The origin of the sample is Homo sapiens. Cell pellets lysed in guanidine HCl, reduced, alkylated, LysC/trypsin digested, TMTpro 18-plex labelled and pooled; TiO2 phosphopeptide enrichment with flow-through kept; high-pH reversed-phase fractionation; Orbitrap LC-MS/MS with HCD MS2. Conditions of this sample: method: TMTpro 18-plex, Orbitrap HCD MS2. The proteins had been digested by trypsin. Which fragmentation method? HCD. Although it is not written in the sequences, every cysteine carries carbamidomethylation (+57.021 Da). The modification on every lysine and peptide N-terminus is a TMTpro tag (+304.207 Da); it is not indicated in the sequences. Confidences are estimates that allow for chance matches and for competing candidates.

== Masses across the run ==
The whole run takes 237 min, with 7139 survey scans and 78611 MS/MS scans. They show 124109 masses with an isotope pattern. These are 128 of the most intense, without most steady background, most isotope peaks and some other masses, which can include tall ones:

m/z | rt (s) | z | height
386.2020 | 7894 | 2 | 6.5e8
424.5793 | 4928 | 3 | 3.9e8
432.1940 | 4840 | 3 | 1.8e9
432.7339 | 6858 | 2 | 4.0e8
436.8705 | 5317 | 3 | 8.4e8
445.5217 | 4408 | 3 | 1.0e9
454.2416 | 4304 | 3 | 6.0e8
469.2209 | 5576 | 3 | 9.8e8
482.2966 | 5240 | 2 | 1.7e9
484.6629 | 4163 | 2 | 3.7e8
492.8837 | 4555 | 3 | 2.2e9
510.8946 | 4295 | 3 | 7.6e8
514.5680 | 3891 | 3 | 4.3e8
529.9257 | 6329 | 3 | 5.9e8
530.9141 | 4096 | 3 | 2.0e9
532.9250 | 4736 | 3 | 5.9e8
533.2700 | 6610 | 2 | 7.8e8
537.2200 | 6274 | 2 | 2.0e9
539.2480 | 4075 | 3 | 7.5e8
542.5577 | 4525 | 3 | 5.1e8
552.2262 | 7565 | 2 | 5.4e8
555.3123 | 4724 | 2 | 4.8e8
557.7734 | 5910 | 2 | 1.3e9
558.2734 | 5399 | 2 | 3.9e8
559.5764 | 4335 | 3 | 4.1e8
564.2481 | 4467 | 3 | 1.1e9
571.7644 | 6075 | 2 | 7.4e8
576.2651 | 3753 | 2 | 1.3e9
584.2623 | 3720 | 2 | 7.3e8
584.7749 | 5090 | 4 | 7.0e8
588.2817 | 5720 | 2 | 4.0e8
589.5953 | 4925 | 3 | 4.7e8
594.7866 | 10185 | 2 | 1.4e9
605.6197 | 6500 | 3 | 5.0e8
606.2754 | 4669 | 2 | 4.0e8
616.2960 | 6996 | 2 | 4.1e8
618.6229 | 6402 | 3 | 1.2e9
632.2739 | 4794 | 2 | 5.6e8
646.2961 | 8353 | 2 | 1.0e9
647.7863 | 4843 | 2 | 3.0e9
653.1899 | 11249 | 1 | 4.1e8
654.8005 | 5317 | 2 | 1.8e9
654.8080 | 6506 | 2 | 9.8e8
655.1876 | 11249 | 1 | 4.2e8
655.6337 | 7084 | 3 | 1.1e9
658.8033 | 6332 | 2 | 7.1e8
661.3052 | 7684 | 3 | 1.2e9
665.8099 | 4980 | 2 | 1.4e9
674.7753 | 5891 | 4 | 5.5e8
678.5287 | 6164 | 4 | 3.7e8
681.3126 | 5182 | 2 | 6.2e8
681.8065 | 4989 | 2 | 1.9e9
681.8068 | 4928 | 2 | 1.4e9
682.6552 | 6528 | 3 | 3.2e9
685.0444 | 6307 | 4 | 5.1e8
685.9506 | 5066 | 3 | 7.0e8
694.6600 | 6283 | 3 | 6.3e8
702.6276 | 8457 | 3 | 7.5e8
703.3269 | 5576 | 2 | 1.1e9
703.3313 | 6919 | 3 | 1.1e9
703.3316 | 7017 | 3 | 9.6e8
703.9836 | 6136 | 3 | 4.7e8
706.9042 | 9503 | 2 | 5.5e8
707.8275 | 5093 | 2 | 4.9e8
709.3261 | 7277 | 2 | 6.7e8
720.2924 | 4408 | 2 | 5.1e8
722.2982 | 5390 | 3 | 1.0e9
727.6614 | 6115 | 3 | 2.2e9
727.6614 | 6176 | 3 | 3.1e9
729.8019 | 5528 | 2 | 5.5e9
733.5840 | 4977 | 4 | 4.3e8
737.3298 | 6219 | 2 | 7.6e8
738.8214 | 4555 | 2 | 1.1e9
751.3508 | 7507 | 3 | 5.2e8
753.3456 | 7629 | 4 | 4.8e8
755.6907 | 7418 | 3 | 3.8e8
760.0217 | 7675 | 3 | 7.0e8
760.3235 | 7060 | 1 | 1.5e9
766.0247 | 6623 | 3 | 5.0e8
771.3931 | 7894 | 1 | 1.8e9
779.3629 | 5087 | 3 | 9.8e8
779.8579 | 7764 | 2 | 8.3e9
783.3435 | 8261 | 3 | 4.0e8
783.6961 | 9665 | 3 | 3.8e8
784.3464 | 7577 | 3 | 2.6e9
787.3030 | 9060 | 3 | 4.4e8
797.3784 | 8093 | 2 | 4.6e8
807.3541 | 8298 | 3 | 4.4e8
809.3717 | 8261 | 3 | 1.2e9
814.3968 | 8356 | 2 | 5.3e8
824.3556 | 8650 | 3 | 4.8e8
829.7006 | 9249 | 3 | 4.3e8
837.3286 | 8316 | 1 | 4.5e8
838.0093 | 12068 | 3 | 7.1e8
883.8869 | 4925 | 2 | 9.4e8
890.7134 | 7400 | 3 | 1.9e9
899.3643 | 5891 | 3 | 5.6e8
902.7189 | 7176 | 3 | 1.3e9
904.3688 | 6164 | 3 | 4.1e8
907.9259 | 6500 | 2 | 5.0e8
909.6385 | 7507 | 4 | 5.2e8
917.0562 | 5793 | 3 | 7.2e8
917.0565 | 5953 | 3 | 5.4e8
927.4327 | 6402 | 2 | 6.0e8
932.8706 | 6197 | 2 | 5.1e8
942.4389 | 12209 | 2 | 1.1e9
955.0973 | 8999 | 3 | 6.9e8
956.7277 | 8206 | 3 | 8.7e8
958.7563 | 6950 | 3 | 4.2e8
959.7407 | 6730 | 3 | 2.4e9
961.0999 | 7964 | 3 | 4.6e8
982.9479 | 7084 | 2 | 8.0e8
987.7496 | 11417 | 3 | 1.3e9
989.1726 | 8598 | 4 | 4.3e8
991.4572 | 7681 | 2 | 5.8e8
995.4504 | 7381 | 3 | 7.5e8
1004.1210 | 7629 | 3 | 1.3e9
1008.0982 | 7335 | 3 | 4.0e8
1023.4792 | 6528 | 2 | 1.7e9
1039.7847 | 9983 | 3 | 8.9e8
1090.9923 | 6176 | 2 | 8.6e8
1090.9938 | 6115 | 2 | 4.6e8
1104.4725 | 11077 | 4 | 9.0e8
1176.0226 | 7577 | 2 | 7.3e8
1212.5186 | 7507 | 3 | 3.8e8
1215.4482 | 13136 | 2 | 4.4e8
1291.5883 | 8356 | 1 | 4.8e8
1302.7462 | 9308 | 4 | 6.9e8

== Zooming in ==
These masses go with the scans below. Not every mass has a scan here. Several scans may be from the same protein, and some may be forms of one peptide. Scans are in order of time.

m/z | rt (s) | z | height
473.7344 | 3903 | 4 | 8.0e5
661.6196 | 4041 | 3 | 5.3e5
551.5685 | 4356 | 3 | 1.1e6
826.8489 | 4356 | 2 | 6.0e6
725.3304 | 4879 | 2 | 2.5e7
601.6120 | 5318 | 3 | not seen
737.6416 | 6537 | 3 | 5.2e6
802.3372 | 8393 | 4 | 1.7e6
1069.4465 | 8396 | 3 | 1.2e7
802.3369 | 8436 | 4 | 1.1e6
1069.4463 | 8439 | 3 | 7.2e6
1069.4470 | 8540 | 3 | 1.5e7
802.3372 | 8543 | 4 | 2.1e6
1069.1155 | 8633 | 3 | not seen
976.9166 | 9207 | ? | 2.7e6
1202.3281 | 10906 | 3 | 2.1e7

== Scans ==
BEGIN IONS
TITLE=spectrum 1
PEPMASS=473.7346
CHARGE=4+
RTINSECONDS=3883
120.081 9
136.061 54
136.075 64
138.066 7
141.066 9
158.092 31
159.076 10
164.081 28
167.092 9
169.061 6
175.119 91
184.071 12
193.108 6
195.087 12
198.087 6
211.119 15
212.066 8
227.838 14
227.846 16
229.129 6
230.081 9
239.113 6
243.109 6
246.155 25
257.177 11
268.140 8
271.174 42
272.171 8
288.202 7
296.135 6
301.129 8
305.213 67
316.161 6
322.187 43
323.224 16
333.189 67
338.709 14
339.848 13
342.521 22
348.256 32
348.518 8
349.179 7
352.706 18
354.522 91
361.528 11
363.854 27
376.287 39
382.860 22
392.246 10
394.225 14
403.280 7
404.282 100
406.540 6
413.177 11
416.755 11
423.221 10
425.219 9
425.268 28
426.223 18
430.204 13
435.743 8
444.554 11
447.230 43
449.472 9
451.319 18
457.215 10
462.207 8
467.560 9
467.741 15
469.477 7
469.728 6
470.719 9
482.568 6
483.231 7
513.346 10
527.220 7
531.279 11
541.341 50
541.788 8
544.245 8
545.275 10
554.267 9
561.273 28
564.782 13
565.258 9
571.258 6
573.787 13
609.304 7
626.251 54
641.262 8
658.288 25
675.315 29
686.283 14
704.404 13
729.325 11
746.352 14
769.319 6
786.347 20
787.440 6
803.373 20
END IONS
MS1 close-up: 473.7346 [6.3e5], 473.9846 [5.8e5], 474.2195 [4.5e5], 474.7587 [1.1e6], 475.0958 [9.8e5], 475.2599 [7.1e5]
Likeliest peptide: VHYM[Oxidation]THGANNNSAR - 99%
Source protein: Sal-like protein 4 (SALL4, Q9UJQ4)
Ion assignments:
y1 +R: 175.119
y2 +A: 246.155
y3 +S: 333.189
y4 +N: 447.230
y5 +N: 561.273
y6 +N: 675.315
y7 +A: 746.352
y8 +G: 803.373
y9^2 +H: 470.719
b1 +V: 404.282
b2 +H: 541.341
b2^2: 271.174
b3 +Y: 704.404
b3^2: 352.706
b4^2 +M[Oxidation]: 426.223
b6^2 +TH: 545.275
b6^3: 363.854
b7^2 +G: 573.787
b7^3: 382.860
b8^2 +A: 609.304
b8^3: 406.540
b9^3 +N: 444.554
b10^3 +N: 482.568
y1-NH3: 158.092
y2-NH3: 229.129
y3-NH3: 316.161
y4-NH3: 430.204
y5-NH3: 544.245
y6-NH3: 658.288
y7-NH3: 729.325
y8-NH3: 786.347
y9-NH3^2: 462.207
b4-CH4SO: 787.440
b5-H2O^2: 467.741
b7-H2O^2: 564.782
a1: 376.287
a2: 513.346
precursor-NH3^4: 469.477
int(SA-H2O): 141.066
int(SA): 159.076
int(HG-CO): 167.092
int(HG): 195.087
int(TH-CO): 211.119
int(TH): 239.113
int(GAN): 243.109
int(THG): 296.135
int(HY): 301.129
Y immonium: 136.075
whole tag: 305.213
precursor-NH3^4 13C: 469.728

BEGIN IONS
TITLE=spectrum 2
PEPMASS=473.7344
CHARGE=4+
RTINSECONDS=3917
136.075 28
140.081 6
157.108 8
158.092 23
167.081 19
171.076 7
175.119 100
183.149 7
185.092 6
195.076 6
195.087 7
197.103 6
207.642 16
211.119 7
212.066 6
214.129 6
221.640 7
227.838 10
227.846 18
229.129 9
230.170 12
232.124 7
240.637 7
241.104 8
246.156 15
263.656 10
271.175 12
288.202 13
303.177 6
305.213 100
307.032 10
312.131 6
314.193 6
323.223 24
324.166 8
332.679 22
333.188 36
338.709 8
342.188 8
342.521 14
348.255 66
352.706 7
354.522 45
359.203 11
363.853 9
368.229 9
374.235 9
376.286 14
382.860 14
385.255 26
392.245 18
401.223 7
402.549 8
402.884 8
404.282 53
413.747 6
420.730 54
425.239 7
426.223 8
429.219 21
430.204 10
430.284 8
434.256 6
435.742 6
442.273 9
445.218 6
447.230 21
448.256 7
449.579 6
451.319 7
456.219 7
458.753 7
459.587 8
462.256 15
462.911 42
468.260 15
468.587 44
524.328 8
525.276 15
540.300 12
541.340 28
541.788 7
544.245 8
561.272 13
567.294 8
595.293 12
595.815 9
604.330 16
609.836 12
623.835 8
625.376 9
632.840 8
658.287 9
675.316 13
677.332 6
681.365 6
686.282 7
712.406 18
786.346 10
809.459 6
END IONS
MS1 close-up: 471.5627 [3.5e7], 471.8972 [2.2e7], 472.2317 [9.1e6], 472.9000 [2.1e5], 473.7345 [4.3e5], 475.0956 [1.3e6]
Same precursor as scan 1. Shared peaks include that scan's b6^3, b7^3, y1, y2, y3, y4, y5 and y6.
Likeliest peptide: VHYM[Oxidation]THGANNNSAR - 99%
Source protein: Sal-like protein 4 (SALL4, Q9UJQ4)
Ion assignments:
y1 +R: 175.119
y2 +A: 246.156
y3 +S: 333.188
y4 +N: 447.230
y5 +N: 561.272
y6 +N: 675.316
b1 +V: 404.282
b2 +H: 541.340
b2^2: 271.175
b3^2 +Y: 352.706
b4^2 +M[Oxidation]: 426.223
b6^3 +TH: 363.853
b7^3 +G: 382.860
y1-H2O: 157.108
y1-NH3: 158.092
y2-NH3: 229.129
y4-H2O: 429.219
y4-NH3: 430.204
y5-NH3: 544.245
y6-NH3: 658.287
y8-NH3: 786.346
a1: 376.286
Y immonium: 136.075
whole tag: 305.213

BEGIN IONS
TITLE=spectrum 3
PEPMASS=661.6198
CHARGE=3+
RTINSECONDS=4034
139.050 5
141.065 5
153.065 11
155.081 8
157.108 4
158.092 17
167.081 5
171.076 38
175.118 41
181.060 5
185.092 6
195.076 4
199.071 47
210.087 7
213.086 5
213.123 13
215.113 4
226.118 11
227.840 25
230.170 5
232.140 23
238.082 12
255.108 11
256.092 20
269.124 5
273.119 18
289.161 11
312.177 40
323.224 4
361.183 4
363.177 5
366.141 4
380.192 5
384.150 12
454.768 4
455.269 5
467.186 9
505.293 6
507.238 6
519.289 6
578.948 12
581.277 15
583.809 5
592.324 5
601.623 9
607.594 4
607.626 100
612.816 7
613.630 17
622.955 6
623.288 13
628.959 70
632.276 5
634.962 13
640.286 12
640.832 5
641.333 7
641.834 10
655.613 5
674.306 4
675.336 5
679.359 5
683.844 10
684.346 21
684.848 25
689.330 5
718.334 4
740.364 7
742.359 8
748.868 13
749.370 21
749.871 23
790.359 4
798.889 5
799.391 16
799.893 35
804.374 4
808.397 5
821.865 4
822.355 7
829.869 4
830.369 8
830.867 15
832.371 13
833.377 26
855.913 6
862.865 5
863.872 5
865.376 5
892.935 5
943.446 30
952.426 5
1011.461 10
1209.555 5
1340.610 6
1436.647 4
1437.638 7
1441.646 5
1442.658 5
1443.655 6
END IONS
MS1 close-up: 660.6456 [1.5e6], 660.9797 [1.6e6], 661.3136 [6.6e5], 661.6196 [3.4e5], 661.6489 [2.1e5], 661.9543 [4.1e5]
Likeliest peptide: AESSENS[Phospho]RTEM[Oxidation]EGR - 45%; alternatively AESSENSRT[Phospho]EM[Oxidation]EGR - 40%; alternatively none of these - 15%
Positional isomers that this scan does not fully resolve.
Source protein: Sal-like protein 4 (SALL4, Q9UJQ4)
Ion assignments under the best match:
y1 +R: 175.118
y2 +G: 232.140
y3 +E: 361.183
b2 +AE: 505.293
b3 +S: 592.324
b4 +S: 679.359
b5 +E: 808.397
y1-H2O: 157.108
y1-NH3: 158.092
y2-NH3: 215.113
y6-CH4SO: 674.306
b10-H3PO4^2: 689.330
precursor-H3PO4^3: 628.959
precursor-CH4SO^3: 640.286
precursor-H2O^3: 655.613

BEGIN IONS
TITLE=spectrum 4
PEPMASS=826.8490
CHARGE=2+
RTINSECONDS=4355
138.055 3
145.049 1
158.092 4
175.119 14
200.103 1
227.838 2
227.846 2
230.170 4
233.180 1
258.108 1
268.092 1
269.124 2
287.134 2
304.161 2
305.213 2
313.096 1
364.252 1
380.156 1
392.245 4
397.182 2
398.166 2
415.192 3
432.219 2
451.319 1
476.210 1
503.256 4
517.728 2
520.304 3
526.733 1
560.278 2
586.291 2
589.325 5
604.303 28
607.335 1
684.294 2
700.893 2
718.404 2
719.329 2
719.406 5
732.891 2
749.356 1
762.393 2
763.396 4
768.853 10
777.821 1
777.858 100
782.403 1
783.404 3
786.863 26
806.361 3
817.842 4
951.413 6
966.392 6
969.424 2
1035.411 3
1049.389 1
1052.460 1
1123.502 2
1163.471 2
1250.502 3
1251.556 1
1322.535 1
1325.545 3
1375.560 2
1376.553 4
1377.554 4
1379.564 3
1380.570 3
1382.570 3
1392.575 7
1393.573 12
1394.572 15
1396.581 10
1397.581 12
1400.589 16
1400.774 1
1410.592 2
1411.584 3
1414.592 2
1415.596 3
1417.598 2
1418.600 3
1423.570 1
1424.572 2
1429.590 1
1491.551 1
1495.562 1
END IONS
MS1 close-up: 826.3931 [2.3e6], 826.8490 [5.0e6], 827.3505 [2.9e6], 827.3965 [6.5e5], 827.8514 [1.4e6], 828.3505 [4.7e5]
Likeliest peptide: SQS[Phospho]CSDTAQER - 98%
Source protein: E3 ubiquitin-protein ligase RNF169 (RNF169, Q8NCN4)
Ion assignments:
y1 +R: 175.119
y2 +E: 304.161
y3 +Q: 432.219
y4 +A: 503.256
y5 +T: 604.303
y6 +D: 719.329
y7 +S: 806.361
y8 +C: 966.392
b1 +S: 392.245
b2 +Q: 520.304
b6: 1049.389
y1-NH3: 158.092
y2-NH3: 287.134
y3-NH3: 415.192
y5-H2O: 586.291
y9-H3PO4: 1035.411
y10-H3PO4: 1163.471
b3-H3PO4: 589.325
b4-H3PO4: 749.356
b6-H3PO4: 951.413
b7-H3PO4: 1052.460
b8-H3PO4: 1123.502
b9-H3PO4: 1251.556
a1: 364.252
precursor-H3PO4^2: 777.858
precursor-H2O^2: 817.842
int(AQ): 200.103
int(QE): 258.108
whole tag: 305.213

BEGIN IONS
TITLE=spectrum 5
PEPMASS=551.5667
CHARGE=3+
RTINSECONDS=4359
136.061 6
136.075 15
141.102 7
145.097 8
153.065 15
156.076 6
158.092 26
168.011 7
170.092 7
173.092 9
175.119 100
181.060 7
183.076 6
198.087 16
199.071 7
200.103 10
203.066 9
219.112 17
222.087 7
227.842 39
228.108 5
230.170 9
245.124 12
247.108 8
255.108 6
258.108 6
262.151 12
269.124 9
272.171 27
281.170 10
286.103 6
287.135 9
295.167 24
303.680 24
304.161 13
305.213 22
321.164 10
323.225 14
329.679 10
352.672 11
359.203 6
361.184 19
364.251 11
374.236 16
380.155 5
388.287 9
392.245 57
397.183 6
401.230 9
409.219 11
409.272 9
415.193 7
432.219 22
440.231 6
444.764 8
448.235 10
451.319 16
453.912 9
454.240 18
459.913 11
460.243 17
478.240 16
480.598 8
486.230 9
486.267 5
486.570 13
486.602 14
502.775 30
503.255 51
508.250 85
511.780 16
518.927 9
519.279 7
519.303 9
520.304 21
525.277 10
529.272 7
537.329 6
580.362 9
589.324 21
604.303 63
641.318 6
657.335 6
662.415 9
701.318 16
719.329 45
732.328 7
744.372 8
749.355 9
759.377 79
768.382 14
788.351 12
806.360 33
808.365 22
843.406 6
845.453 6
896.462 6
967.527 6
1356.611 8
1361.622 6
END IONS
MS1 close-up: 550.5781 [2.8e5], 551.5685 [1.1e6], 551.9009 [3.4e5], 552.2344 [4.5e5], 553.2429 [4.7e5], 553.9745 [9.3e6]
Same neutral mass as scan 4, in a different charge state and at about the same time. Recurring here: scan 4's b2, y1, y2, y3, y4, y5, y6 and y7.
Likeliest peptide: SQS[Phospho]CSDTAQER - 99%
Source protein: E3 ubiquitin-protein ligase RNF169 (RNF169, Q8NCN4)
Ion assignments:
y1 +R: 175.119
y2 +E: 304.161
y3 +Q: 432.219
y4 +A: 503.255
y5 +T: 604.303
y6 +D: 719.329
y7 +S: 806.360
b1 +S: 392.245
b2 +Q: 520.304
y1-NH3: 158.092
y2-NH3: 287.135
y3-NH3: 415.193
y4-NH3: 486.230
y6-H2O: 701.318
y7-H2O: 788.351
b3-H3PO4: 589.324
b4-H3PO4: 749.355
a1: 364.251
whole tag: 305.213

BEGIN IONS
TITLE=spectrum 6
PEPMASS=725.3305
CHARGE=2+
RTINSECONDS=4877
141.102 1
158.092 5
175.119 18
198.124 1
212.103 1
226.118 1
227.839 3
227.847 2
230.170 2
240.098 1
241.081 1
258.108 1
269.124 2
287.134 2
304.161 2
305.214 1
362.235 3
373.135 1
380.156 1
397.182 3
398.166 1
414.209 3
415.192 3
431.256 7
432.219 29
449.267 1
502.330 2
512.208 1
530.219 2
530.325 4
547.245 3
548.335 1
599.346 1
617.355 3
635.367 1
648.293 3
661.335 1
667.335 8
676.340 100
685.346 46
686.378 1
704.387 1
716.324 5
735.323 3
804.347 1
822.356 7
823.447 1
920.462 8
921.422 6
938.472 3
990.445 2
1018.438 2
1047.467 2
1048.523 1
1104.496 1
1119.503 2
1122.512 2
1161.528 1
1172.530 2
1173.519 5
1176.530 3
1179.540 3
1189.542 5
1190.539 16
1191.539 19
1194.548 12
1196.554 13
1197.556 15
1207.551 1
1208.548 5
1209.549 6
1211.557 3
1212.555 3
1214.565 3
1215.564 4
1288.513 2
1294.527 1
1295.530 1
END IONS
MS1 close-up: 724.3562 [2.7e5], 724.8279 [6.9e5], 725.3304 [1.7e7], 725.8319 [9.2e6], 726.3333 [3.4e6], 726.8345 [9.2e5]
Likeliest peptide: GS[Phospho]VSSTDQER - 90%; alternatively GSVS[Phospho]STDQER - 5%
Positional isomers that this scan does not fully resolve.
Source protein: Probable E3 ubiquitin-protein ligase IRF2BPL (IRF2BPL, Q9H1B7)
Ion assignments under the best match:
y1 +R: 175.119
y2 +E: 304.161
y3 +Q: 432.219
y4 +D: 547.245
y5 +T: 648.293
y6 +S: 735.323
y7 +S: 822.356
y8 +V: 921.422
b1 +G: 362.235
b7: 1018.438
y1-NH3: 158.092
y2-NH3: 287.134
y3-H2O: 414.209
y3-NH3: 415.192
y4-NH3: 530.219
y7-H2O: 804.347
y9-H3PO4: 990.445
b2-H3PO4: 431.256
b3-H3PO4: 530.325
b4-H3PO4: 617.355
b5-H3PO4: 704.387
b7-H3PO4: 920.462
b8-H3PO4: 1048.523
precursor-H3PO4^2: 676.340
precursor-H2O^2: 716.324
int(QE-H2O): 240.098
int(QE): 258.108
int(DQE): 373.135
whole tag: 305.214

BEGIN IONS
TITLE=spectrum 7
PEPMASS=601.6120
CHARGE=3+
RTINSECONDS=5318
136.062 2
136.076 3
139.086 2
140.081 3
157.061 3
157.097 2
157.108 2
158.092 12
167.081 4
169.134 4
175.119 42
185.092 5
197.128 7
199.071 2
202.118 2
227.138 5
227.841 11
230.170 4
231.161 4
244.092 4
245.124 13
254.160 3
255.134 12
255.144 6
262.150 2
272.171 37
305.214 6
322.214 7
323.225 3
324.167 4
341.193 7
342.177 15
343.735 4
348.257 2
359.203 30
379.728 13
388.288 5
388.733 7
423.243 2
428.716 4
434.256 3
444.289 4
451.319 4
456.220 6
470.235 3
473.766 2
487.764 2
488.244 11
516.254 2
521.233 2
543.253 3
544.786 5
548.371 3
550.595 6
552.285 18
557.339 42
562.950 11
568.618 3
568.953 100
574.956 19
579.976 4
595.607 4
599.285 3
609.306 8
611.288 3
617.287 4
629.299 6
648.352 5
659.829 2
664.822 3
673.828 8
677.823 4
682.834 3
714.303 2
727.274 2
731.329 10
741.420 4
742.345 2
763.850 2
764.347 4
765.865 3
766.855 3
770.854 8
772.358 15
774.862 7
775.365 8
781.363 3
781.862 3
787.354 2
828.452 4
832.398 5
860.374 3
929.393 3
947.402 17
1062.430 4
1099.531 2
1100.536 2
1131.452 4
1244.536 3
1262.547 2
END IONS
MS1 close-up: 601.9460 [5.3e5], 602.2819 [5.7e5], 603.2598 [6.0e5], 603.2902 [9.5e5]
Likeliest peptide: RLS[Phospho]DSENEEPSR - 99%
Source protein: E3 ubiquitin-protein ligase RNF169 (RNF169, Q8NCN4)
Ion assignments:
y1 +R: 175.119
y2 +S: 262.150
y3 +P: 359.203
y4 +E: 488.244
y5 +E: 617.287
y6 +N: 731.329
y7 +E: 860.374
y8 +S: 947.402
y9 +D: 1062.430
b1^2 +R: 231.161
b4^2 +LS[Phospho]D: 428.716
y1-H2O: 157.108
y1-NH3: 158.092
y2-NH3: 245.124
y3-H2O: 341.193
y3-NH3: 342.177
y4-H2O: 470.235
y6-NH3: 714.303
y8-H2O: 929.393
y10-H3PO4: 1131.452
y11-H3PO4: 1244.536
b3-H3PO4^2: 322.214
b4-H3PO4^2: 379.728
b5-H3PO4^2: 423.243
b6-H3PO4^2: 487.764
b7-H3PO4^2: 544.786
b8-H3PO4^2: 609.306
b9-H3PO4^2: 673.828
b11-H3PO4^2: 765.865
precursor-H3PO4^3: 568.953
precursor-H2O^3: 595.607
int(PS-CO): 157.097
int(PS-H2O): 167.081
int(PS): 185.092
int(EN): 244.092
whole tag: 305.214

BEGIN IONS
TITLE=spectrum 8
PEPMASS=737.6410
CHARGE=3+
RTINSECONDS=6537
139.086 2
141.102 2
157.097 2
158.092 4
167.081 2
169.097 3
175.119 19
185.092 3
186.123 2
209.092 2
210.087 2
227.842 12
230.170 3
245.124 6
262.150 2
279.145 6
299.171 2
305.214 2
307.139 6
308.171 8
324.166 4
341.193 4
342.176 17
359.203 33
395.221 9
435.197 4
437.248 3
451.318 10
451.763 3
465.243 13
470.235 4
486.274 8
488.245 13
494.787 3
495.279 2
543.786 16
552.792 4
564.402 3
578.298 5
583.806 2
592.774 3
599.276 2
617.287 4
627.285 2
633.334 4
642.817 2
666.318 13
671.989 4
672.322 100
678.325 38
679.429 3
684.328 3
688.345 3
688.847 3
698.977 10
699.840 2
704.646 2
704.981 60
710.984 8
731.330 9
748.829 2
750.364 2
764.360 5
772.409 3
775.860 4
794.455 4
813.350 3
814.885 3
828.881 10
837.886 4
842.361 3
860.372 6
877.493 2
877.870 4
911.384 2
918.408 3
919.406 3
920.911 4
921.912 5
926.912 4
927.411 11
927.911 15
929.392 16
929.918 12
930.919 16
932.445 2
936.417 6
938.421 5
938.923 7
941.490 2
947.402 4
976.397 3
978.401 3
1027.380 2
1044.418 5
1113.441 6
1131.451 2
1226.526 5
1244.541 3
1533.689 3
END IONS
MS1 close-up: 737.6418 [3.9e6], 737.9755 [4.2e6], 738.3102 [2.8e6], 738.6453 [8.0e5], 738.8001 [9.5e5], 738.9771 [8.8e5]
Against scan 7, this peptide measures about 408.09 Da heavier. Recurring here: scan 7's y1, y2, y3, y4, y5, y6 and y7.
Likeliest peptide: CPARLS[Phospho]DS[Phospho]ENEEPSR - 99%
Source protein: E3 ubiquitin-protein ligase RNF169 (RNF169, Q8NCN4)
Ion assignments:
y1 +R: 175.119
y2 +S: 262.150
y3 +P: 359.203
y4 +E: 488.245
y5 +E: 617.287
y6 +N: 731.330
y7 +E: 860.372
y8 +S[Phospho]: 1027.380
b1 +C: 465.243
b3 +PA: 633.334
b4^2 +R: 395.221
b5^2 +L: 451.763
b7^2 +S[Phospho]D: 592.774
y1-NH3: 158.092
y2-NH3: 245.124
y3-H2O: 341.193
y3-NH3: 342.176
y4-H2O: 470.235
y5-H2O: 599.276
y7-H2O: 842.361
y8-H3PO4: 929.392
y9-H3PO4: 1044.418
b4-NH3: 772.409
b6-H3PO4^2: 486.274
b7-H3PO4^2: 543.786
b8-H3PO4^2: 627.285
b10-H3PO4^2: 748.829
b11-H3PO4^2: 813.350
b12-H3PO4^2: 877.870
a1: 437.248
precursor-H3PO4^3: 704.981
whole tag: 305.214

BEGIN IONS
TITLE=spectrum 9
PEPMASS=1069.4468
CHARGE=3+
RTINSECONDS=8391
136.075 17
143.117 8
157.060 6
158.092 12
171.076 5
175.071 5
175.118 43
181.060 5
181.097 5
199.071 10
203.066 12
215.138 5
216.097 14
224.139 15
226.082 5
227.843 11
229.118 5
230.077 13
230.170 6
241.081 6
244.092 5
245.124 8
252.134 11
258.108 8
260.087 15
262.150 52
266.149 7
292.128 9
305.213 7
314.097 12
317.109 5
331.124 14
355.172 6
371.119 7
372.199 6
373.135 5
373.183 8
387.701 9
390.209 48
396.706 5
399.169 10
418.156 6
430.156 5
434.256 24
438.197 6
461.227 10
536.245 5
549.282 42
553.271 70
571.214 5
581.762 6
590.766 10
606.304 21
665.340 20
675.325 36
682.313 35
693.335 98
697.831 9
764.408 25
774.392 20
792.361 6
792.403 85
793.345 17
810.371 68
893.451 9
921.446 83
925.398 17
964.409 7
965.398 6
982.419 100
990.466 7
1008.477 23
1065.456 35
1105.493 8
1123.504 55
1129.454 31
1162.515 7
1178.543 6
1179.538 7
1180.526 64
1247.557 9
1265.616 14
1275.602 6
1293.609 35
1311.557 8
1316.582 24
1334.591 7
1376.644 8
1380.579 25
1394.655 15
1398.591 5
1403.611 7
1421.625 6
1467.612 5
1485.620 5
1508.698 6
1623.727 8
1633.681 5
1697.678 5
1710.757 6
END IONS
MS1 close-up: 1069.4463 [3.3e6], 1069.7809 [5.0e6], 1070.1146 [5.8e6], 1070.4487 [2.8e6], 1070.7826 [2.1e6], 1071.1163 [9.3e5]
Likeliest peptide: EN[Deamidated]GSVESDGLTNDS[Phospho]SSLM[Oxidation]GDQEYQSR - 90%
Source protein: Sal-like protein 4 (SALL4, Q9UJQ4)
Ion assignments:
y1 +R: 175.118
y2 +S: 262.150
y3 +Q: 390.209
y4 +Y: 553.271
y5 +E: 682.313
y6 +Q: 810.371
y7 +D: 925.398
y8 +G: 982.419
y9 +M[Oxidation]: 1129.454
b1 +E: 434.256
b2 +N[Deamidated]: 549.282
b3 +G: 606.304
b4 +S: 693.335
b5 +V: 792.403
b6 +E: 921.446
b7 +S: 1008.477
b8 +D: 1123.504
b9 +G: 1180.526
b10 +L: 1293.609
b11 +T: 1394.655
b12 +N: 1508.698
b13 +D: 1623.727
y1-NH3: 158.092
y2-NH3: 245.124
y3-H2O: 372.199
y3-NH3: 373.183
y4-NH3: 536.245
y6-H2O: 792.361
y6-NH3: 793.345
y8-H2O: 964.409
y8-NH3: 965.398
y9-CH4SO: 1065.456
y10-CH4SO: 1178.543
y11-H2O: 1311.557
y12-H2O: 1398.591
y13-H3PO4: 1485.620
b4-H2O: 675.325
b5-H2O: 774.392
b7-H2O: 990.466
b8-H2O: 1105.493
b9-H2O: 1162.515
b10-H2O: 1275.602
b11-H2O: 1376.644
a4: 665.340
a5: 764.408
a6: 893.451
a10: 1265.616
int(SS-H2O): 157.060
int(SS): 175.071
int(SD): 203.066
int(LT): 215.138
int(TN): 216.097
int(VE): 229.118
int(ND): 230.077
int(DQ): 244.092
int(QE): 258.108
int(N[Deamidated]GS): 260.087
int(YQ): 292.128
int(TND): 331.124
int(DQE): 373.135
int(GDQE): 430.156
Y immonium: 136.075
whole tag: 305.213
y10-CH4SO 13C: 1179.538

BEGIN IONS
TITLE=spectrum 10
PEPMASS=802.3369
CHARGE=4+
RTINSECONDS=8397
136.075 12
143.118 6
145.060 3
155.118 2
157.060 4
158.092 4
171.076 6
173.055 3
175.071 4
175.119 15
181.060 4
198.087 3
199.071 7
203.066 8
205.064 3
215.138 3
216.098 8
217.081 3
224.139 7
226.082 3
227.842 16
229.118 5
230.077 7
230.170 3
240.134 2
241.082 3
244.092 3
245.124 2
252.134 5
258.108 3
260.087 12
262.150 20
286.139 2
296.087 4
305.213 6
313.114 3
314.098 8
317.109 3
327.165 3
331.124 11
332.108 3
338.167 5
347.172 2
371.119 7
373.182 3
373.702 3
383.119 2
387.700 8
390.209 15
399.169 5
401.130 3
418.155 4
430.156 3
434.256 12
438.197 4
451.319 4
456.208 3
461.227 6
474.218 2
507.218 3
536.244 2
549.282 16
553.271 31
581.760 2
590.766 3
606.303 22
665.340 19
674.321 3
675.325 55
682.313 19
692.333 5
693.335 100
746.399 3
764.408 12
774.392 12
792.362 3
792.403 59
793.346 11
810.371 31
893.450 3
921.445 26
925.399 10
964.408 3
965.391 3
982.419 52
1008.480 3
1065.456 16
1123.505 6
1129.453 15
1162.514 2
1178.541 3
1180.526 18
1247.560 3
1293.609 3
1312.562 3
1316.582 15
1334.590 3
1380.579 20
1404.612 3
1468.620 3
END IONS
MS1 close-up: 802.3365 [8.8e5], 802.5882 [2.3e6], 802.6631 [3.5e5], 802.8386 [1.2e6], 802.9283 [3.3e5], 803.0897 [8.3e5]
The same neutral mass as scan 9, at another charge and at about the same time. A modification may sit on another residue here, which would move the fragments between the two sites. Shared peaks include scan 9's y2, y3, y4, y5, y6, y7, y8 and y9.
Likeliest peptide: EN[Deamidated]GSVESDGLTNDSSS[Phospho]LM[Oxidation]GDQEYQSR - 90%
Source protein: Sal-like protein 4 (SALL4, Q9UJQ4)
Ion assignments:
y1 +R: 175.119
y2 +S: 262.150
y3 +Q: 390.209
y4 +Y: 553.271
y5 +E: 682.313
y6 +Q: 810.371
y7 +D: 925.399
y8 +G: 982.419
y9 +M[Oxidation]: 1129.453
b1 +E: 434.256
b2 +N[Deamidated]: 549.282
b3 +G: 606.303
b4 +S: 693.335
b5 +V: 792.403
b6 +E: 921.445
b7 +S: 1008.480
b8 +D: 1123.505
b9 +G: 1180.526
b10 +L: 1293.609
y1-NH3: 158.092
y2-NH3: 245.124
y3-NH3: 373.182
y4-NH3: 536.244
y6-H2O: 792.362
y6-NH3: 793.346
y8-H2O: 964.408
y8-NH3: 965.391
y9-CH4SO: 1065.456
y10-CH4SO: 1178.541
b4-H2O: 675.325
b5-H2O: 774.392
b9-H2O: 1162.514
a4: 665.340
a5: 764.408
a6: 893.450
int(GS): 145.060
int(SS-H2O): 157.060
int(N[Deamidated]G): 173.055
int(SS): 175.071
int(TN-H2O): 198.087
int(ES-H2O): 199.071
int(SD): 203.066
int(M[Oxidation]G): 205.064
int(LT): 215.138
int(TN): 216.098
int(ES): 217.081
int(VE): 229.118
int(ND): 230.077
int(DQ): 244.092
int(QE): 258.108
int(N[Deamidated]GS): 260.087
int(DGL): 286.139
int(TND-H2O): 313.114
int(ESD-H2O): 314.098
int(NDS): 317.109
int(TND): 331.124
int(ESD): 332.108
int(TNDS): 418.155
int(GDQE): 430.156
Y immonium: 136.075
whole tag: 305.213

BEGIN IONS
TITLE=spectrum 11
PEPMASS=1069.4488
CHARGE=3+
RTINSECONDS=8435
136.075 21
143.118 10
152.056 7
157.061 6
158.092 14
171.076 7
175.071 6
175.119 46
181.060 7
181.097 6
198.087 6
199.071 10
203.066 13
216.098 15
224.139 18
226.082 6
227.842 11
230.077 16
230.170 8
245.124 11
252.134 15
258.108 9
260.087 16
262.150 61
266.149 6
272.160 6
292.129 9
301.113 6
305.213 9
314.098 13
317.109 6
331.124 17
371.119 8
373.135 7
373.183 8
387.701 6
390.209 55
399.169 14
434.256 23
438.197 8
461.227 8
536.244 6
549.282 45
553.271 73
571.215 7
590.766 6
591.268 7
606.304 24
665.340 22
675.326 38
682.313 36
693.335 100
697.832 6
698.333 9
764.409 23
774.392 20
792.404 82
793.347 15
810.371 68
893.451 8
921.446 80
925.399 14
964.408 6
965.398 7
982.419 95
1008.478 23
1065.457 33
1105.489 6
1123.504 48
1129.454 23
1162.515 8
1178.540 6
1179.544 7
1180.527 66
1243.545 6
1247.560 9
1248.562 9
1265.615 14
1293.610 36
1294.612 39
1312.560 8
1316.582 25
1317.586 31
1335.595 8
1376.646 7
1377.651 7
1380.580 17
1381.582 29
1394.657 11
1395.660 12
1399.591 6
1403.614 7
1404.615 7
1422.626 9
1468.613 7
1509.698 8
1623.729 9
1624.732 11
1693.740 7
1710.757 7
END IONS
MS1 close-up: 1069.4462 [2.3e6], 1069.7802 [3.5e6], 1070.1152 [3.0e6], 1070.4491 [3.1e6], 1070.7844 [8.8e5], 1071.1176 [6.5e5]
The same precursor as scan 9. A modification may sit on another residue here, which would move the fragments between the two sites. Recurring here: that scan's y2, y3, y4, y5, y6, y7, y8 and y9.
Likeliest peptide: EN[Deamidated]GSVESDGLT[Phospho]NDSSSLM[Oxidation]GDQEYQSR - 90%
Source protein: Sal-like protein 4 (SALL4, Q9UJQ4)
Ion assignments:
y1 +R: 175.119
y2 +S: 262.150
y3 +Q: 390.209
y4 +Y: 553.271
y5 +E: 682.313
y6 +Q: 810.371
y7 +D: 925.399
y8 +G: 982.419
y9 +M[Oxidation]: 1129.454
b1 +E: 434.256
b2 +N[Deamidated]: 549.282
b3 +G: 606.304
b4 +S: 693.335
b5 +V: 792.404
b6 +E: 921.446
b7 +S: 1008.478
b8 +D: 1123.504
b9 +G: 1180.527
b10 +L: 1293.610
y1-NH3: 158.092
y2-NH3: 245.124
y3-NH3: 373.183
y4-NH3: 536.244
y6-NH3: 793.347
y8-H2O: 964.408
y8-NH3: 965.398
y9-CH4SO: 1065.457
y10-CH4SO: 1178.540
b4-H2O: 675.326
b5-H2O: 774.392
b8-H2O: 1105.489
b9-H2O: 1162.515
b11-H3PO4: 1376.646
a4: 665.340
a5: 764.409
a6: 893.451
a10: 1265.615
int(SS-H2O): 157.061
int(SS): 175.071
int(QS-H2O): 198.087
int(SD): 203.066
int(QS): 216.098
int(ND): 230.077
int(QE): 258.108
int(N[Deamidated]GS): 260.087
int(YQ): 292.129
int(GDQ): 301.113
int(NDS): 317.109
int(DQE): 373.135
Y immonium: 136.075
whole tag: 305.213
y10-CH4SO 13C: 1179.544
b10 13C: 1294.612
b11-H3PO4 13C: 1377.651

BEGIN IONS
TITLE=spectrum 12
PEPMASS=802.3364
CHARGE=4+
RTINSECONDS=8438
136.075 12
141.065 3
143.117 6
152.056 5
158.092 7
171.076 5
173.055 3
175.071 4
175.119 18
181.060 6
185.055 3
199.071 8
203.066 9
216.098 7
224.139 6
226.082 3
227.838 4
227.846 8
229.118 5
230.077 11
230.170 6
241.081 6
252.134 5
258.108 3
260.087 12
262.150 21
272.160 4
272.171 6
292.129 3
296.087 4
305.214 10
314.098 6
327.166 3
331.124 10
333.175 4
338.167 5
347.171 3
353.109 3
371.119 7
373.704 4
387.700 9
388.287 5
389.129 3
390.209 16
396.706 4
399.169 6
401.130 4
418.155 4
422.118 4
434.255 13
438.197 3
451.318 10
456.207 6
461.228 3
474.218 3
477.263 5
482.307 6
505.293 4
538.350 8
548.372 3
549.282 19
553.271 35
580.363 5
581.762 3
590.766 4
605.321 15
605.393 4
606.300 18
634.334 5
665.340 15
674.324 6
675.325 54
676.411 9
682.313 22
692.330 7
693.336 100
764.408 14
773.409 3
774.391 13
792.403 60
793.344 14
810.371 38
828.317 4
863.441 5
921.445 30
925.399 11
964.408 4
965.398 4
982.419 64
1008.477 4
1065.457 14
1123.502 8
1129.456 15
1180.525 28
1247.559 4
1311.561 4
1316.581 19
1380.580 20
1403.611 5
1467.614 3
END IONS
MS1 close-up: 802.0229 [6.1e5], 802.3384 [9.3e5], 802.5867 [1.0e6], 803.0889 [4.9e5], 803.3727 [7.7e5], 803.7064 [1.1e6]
Same precursor as scan 10. A modification may sit on another residue here, which would move the fragments between the two sites. The peaks in common include scan 10's y2, y3, y4, y5, y6, y7, y8 and y9.
Likeliest peptide: EN[Deamidated]GS[Phospho]VESDGLTNDSSSLM[Oxidation]GDQEYQSR - 90%
Source protein: Sal-like protein 4 (SALL4, Q9UJQ4)
Ion assignments:
y1 +R: 175.119
y2 +S: 262.150
y3 +Q: 390.209
y4 +Y: 553.271
y5 +E: 682.313
y6 +Q: 810.371
y7 +D: 925.399
y8 +G: 982.419
y9 +M[Oxidation]: 1129.456
b1 +E: 434.255
b2 +N[Deamidated]: 549.282
b3 +G: 606.300
y1-NH3: 158.092
y6-NH3: 793.344
y8-H2O: 964.408
y8-NH3: 965.398
y9-CH4SO: 1065.457
y11-H2O: 1311.561
b4-H3PO4: 675.325
b5-H3PO4: 774.391
int(SDG): 260.087
int(GLT): 272.160
int(TND): 331.124
int(ESDG): 389.129
int(TNDS): 418.155
Y immonium: 136.075
whole tag: 305.214

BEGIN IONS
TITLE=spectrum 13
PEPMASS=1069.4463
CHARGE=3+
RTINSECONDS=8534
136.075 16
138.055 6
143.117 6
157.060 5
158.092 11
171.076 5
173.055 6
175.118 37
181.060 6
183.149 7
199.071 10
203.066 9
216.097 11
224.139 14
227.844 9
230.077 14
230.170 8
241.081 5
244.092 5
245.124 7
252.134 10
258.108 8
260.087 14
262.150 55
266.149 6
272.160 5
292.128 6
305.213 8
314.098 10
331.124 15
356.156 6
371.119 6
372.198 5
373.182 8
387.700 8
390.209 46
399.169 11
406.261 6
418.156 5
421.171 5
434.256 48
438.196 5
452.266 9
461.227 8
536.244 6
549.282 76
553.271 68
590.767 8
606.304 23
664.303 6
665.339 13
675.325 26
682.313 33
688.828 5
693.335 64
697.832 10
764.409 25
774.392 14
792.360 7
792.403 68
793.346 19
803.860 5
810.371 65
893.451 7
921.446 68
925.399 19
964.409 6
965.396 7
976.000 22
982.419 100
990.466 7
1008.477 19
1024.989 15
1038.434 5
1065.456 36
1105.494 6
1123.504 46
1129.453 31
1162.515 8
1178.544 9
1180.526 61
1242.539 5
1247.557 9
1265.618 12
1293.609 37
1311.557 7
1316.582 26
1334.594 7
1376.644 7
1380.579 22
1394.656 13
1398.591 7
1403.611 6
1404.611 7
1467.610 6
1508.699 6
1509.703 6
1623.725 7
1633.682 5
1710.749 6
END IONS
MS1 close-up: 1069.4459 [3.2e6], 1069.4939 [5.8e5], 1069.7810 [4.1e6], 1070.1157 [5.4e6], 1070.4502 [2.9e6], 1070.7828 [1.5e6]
Same neutral mass as scan 12, in a different charge state, but 2 min later. A modification may sit on another residue here, which would move the fragments between the two sites. Shared peaks include that scan's y2, y3, y4, y5, y6, y7, y8 and y9.
Likeliest peptide: EN[Deamidated]GSVESDGLTNDSSS[Phospho]LM[Oxidation]GDQEYQSR - 90%
Source protein: Sal-like protein 4 (SALL4, Q9UJQ4)
Ion assignments:
y1 +R: 175.118
y2 +S: 262.150
y3 +Q: 390.209
y4 +Y: 553.271
y5 +E: 682.313
y6 +Q: 810.371
y7 +D: 925.399
y8 +G: 982.419
y9 +M[Oxidation]: 1129.453
y10 +L: 1242.539
b1 +E: 434.256
b2 +N[Deamidated]: 549.282
b3 +G: 606.304
b4 +S: 693.335
b5 +V: 792.403
b6 +E: 921.446
b7 +S: 1008.477
b8 +D: 1123.504
b9 +G: 1180.526
b10 +L: 1293.609
b11 +T: 1394.656
b12 +N: 1508.699
b13 +D: 1623.725
b14 +S: 1710.749
y1-NH3: 158.092
y2-NH3: 245.124
y3-H2O: 372.198
y3-NH3: 373.182
y4-NH3: 536.244
y5-H2O: 664.303
y6-H2O: 792.360
y6-NH3: 793.346
y8-H2O: 964.409
y8-NH3: 965.396
y9-CH4SO: 1065.456
y10-CH4SO: 1178.544
y11-H3PO4: 1311.557
y12-H3PO4: 1398.591
b4-H2O: 675.325
b5-H2O: 774.392
b7-H2O: 990.466
b8-H2O: 1105.494
b9-H2O: 1162.515
b11-H2O: 1376.644
a1: 406.261
a4: 665.339
a5: 764.409
a6: 893.451
a10: 1265.618
int(N[Deamidated]G): 173.055
int(SD): 203.066
int(TN): 216.097
int(ND): 230.077
int(DQ): 244.092
int(QE): 258.108
int(N[Deamidated]GS): 260.087
int(GLT): 272.160
int(YQ): 292.128
int(TND): 331.124
int(TNDS): 418.156
int(QEY): 421.171
Y immonium: 136.075
whole tag: 305.213
b12 13C: 1509.703

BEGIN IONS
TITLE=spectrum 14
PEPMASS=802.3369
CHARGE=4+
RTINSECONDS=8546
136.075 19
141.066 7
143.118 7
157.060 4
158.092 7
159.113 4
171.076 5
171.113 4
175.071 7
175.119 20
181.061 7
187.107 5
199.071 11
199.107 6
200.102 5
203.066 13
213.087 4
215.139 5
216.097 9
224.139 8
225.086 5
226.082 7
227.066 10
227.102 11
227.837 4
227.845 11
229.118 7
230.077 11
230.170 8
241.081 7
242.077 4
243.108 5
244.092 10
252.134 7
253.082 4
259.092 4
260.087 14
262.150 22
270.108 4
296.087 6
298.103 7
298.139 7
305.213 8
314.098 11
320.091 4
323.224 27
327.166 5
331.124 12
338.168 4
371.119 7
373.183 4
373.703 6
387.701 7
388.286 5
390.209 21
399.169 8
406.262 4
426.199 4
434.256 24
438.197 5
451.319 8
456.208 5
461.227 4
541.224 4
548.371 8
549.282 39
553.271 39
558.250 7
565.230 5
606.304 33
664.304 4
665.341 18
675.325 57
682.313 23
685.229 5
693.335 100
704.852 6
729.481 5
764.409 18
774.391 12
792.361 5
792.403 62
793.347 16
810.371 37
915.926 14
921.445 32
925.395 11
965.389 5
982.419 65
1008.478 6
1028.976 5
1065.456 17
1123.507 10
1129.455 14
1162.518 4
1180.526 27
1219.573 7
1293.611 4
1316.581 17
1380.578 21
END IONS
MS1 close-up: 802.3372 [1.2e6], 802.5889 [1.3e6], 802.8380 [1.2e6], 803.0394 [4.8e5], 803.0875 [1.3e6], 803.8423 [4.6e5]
The same precursor as scan 10, but 2 min later. A modification may sit on another residue here, which would move the fragments between the two sites. Shared peaks include scan 10's y2, y3, y4, y5, y6, y7, y8 and y9.
Likeliest peptide: EN[Deamidated]GS[Phospho]VESDGLTNDSSSLM[Oxidation]GDQEYQSR - 90%
Source protein: Sal-like protein 4 (SALL4, Q9UJQ4)
Ion assignments:
y1 +R: 175.119
y2 +S: 262.150
y3 +Q: 390.209
y4 +Y: 553.271
y5 +E: 682.313
y6 +Q: 810.371
y7 +D: 925.395
y8 +G: 982.419
y9 +M[Oxidation]: 1129.455
y9^2: 565.230
b1 +E: 434.256
b2 +N[Deamidated]: 549.282
b3 +G: 606.304
y1-NH3: 158.092
y3-NH3: 373.183
y5-H2O: 664.304
y6-H2O: 792.361
y6-NH3: 793.347
y8-NH3: 965.389
y9-CH4SO: 1065.456
b4-H3PO4: 675.325
b5-H3PO4: 774.391
b9-H3PO4: 1162.518
a1: 406.262
int(SDG-H2O): 242.077
int(SDG): 260.087
int(M[Oxidation]GD): 320.091
int(TND): 331.124
Y immonium: 136.075
whole tag: 305.213

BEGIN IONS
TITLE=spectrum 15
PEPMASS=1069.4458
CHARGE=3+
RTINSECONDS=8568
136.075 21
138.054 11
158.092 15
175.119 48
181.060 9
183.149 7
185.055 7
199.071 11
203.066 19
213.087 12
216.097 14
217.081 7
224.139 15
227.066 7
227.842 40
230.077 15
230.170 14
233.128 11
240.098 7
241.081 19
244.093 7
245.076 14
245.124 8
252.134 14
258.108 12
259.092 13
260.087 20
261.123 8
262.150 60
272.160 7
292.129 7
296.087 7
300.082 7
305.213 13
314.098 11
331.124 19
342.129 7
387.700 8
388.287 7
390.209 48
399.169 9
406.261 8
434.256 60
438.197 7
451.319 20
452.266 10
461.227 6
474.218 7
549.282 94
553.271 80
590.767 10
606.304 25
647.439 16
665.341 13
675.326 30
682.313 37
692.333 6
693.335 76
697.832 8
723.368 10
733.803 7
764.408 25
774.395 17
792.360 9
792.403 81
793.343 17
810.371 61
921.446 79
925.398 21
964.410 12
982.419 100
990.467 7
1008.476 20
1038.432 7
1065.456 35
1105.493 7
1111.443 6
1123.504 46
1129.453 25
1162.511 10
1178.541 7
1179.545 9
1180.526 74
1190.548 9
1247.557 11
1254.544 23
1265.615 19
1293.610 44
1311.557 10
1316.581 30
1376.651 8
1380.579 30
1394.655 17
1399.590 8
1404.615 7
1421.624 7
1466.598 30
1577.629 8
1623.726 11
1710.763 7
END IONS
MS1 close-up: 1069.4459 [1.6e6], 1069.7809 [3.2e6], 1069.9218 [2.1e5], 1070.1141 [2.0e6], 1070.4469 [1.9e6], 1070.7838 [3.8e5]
The same neutral mass as scan 12, at another charge, but 2 min later. A modification may sit on another residue here, which would move the fragments between the two sites. Recurring here: scan 12's y2, y3, y4, y5, y6, y7, y8 and y9.
Likeliest peptide: EN[Deamidated]GSVESDGLT[Phospho]NDSSSLM[Oxidation]GDQEYQSR - 90%
Source protein: Sal-like protein 4 (SALL4, Q9UJQ4)
Ion assignments:
y1 +R: 175.119
y2 +S: 262.150
y3 +Q: 390.209
y4 +Y: 553.271
y5 +E: 682.313
y6 +Q: 810.371
y7 +D: 925.398
y8 +G: 982.419
y9 +M[Oxidation]: 1129.453
b1 +E: 434.256
b2 +N[Deamidated]: 549.282
b3 +G: 606.304
b4 +S: 693.335
b5 +V: 792.403
b6 +E: 921.446
b7 +S: 1008.476
b8 +D: 1123.504
b9 +G: 1180.526
b10 +L: 1293.610
y1-NH3: 158.092
y2-NH3: 245.124
y6-H2O: 792.360
y6-NH3: 793.343
y8-H2O: 964.410
y9-CH4SO: 1065.456
y9-H2O: 1111.443
y10-CH4SO: 1178.541
y11-H2O: 1311.557
b4-H2O: 675.326
b5-H2O: 774.395
b7-H2O: 990.467
b8-H2O: 1105.493
b9-H2O: 1162.511
b11-H3PO4: 1376.651
a1: 406.261
a4: 665.341
a5: 764.408
a10: 1265.615
int(SD-H2O): 185.055
int(ES-H2O): 199.071
int(SD): 203.066
int(QS): 216.097
int(ES): 217.081
int(ND): 230.077
int(QE-H2O): 240.098
int(DQ): 244.093
int(QE): 258.108
int(N[Deamidated]GS): 260.087
int(YQ): 292.129
Y immonium: 136.075
whole tag: 305.213
y10-CH4SO 13C: 1179.545

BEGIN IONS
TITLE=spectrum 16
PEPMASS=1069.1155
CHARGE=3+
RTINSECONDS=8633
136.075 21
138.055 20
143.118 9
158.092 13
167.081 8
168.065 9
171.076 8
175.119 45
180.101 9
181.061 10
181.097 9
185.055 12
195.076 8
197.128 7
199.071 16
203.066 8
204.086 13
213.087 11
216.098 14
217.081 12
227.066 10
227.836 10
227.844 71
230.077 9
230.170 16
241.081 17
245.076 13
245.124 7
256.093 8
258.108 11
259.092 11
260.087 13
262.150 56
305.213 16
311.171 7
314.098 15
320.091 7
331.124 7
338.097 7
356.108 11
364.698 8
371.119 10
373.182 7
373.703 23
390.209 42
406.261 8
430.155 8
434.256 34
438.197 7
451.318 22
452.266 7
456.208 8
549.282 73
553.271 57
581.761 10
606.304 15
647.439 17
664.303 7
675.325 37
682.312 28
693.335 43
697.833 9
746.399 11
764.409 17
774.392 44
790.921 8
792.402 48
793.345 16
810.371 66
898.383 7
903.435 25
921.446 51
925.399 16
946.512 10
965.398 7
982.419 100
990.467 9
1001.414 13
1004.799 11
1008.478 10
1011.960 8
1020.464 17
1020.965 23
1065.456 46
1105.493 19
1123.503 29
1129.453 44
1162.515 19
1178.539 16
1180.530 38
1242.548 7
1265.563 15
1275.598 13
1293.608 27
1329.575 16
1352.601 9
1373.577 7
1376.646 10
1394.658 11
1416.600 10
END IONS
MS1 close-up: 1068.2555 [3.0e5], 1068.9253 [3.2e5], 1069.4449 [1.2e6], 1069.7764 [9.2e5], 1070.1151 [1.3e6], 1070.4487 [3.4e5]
Compared with scan 15, the neutral mass is about 0.99 Da lighter. Recurring here: that scan's y2, y3, y4, y5, y6, y7, y8 and y9.
Likeliest peptide: ENGSVESDGLTNDS[Phospho]SSLM[Oxidation]GDQEYQSR - 65%; alternatively ENGSVESDGLT[Phospho]NDSSSLM[Oxidation]GDQEYQSR - 10%; alternatively ENGSVESDGLTNDSS[Phospho]SLM[Oxidation]GDQEYQSR - 10%
Positional isomers that this scan does not fully resolve.
Source protein: Sal-like protein 4 (SALL4, Q9UJQ4)
Ion assignments under the best match:
y1 +R: 175.119
y2 +S: 262.150
y3 +Q: 390.209
y4 +Y: 553.271
y5 +E: 682.312
y6 +Q: 810.371
y7 +D: 925.399
y8 +G: 982.419
y9 +M[Oxidation]: 1129.453
y10 +L: 1242.548
y11 +S: 1329.575
y12 +S: 1416.600
b1 +E: 434.256
y1-NH3: 158.092
y2-NH3: 245.124
y3-NH3: 373.182
y5-H2O: 664.303
y6-NH3: 793.345
y8-NH3: 965.398
y9-CH4SO: 1065.456
y10-CH4SO: 1178.539
y12-CH4SO: 1352.601
b4-NH3: 675.325
b5-NH3: 774.392
b6-NH3: 903.435
b7-NH3: 990.467
b8-NH3: 1105.493
b9-NH3: 1162.515
b10-NH3: 1275.598
b11-NH3: 1376.646
a1: 406.261
int(SD-H2O): 185.055
int(ES-H2O): 199.071
int(SD): 203.066
int(TN): 216.098
int(ES): 217.081
int(ND): 230.077
int(QE): 258.108
int(SDG): 260.087
int(M[Oxidation]GD): 320.091
int(TND): 331.124
int(GDQE): 430.155
Y immonium: 136.075
whole tag: 305.213

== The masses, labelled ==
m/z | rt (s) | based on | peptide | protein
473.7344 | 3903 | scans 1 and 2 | VHYM[Oxidation]THGANNNSAR | SALL4
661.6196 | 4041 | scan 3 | AESSENS[Phospho]RTEM[Oxidation]EGR (site uncertain) | SALL4
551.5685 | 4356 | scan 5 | SQS[Phospho]CSDTAQER | RNF169
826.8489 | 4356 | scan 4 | SQS[Phospho]CSDTAQER | RNF169
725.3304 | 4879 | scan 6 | GS[Phospho]VSSTDQER (site uncertain) | IRF2BPL
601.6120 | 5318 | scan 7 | RLS[Phospho]DSENEEPSR | RNF169
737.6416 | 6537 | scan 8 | CPARLS[Phospho]DS[Phospho]ENEEPSR | RNF169
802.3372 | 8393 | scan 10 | EN[Deamidated]GSVESDGLTNDSSS[Phospho]LM[Oxidation]GDQEYQSR | SALL4
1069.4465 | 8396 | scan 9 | EN[Deamidated]GSVESDGLTNDS[Phospho]SSLM[Oxidation]GDQEYQSR | SALL4
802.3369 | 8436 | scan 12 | EN[Deamidated]GS[Phospho]VESDGLTNDSSSLM[Oxidation]GDQEYQSR | SALL4
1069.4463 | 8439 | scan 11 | EN[Deamidated]GSVESDGLT[Phospho]NDSSSLM[Oxidation]GDQEYQSR | SALL4
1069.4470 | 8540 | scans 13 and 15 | EN[Deamidated]GSVESDGLTNDSSS[Phospho]LM[Oxidation]GDQEYQSR | SALL4
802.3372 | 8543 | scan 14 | EN[Deamidated]GS[Phospho]VESDGLTNDSSSLM[Oxidation]GDQEYQSR | SALL4
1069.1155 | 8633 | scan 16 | ENGSVESDGLTNDS[Phospho]SSLM[Oxidation]GDQEYQSR (site uncertain) | SALL4
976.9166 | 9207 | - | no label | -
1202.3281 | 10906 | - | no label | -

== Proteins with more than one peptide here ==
- Scans 1, 2, 3, 9, 10, 11, 12, 13, 14, 15 and 16: 3 peptides of Sal-like protein 4 (SALL4, Q9UJQ4). These scans cover residues 750-775, 809-822 and 915-928 of its 1053 residues.
- Scans 4, 5, 7 and 8: 3 peptides of E3 ubiquitin-protein ligase RNF169 (RNF169, Q8NCN4). These scans cover residues 242-256 and 290-300 of its 708 residues.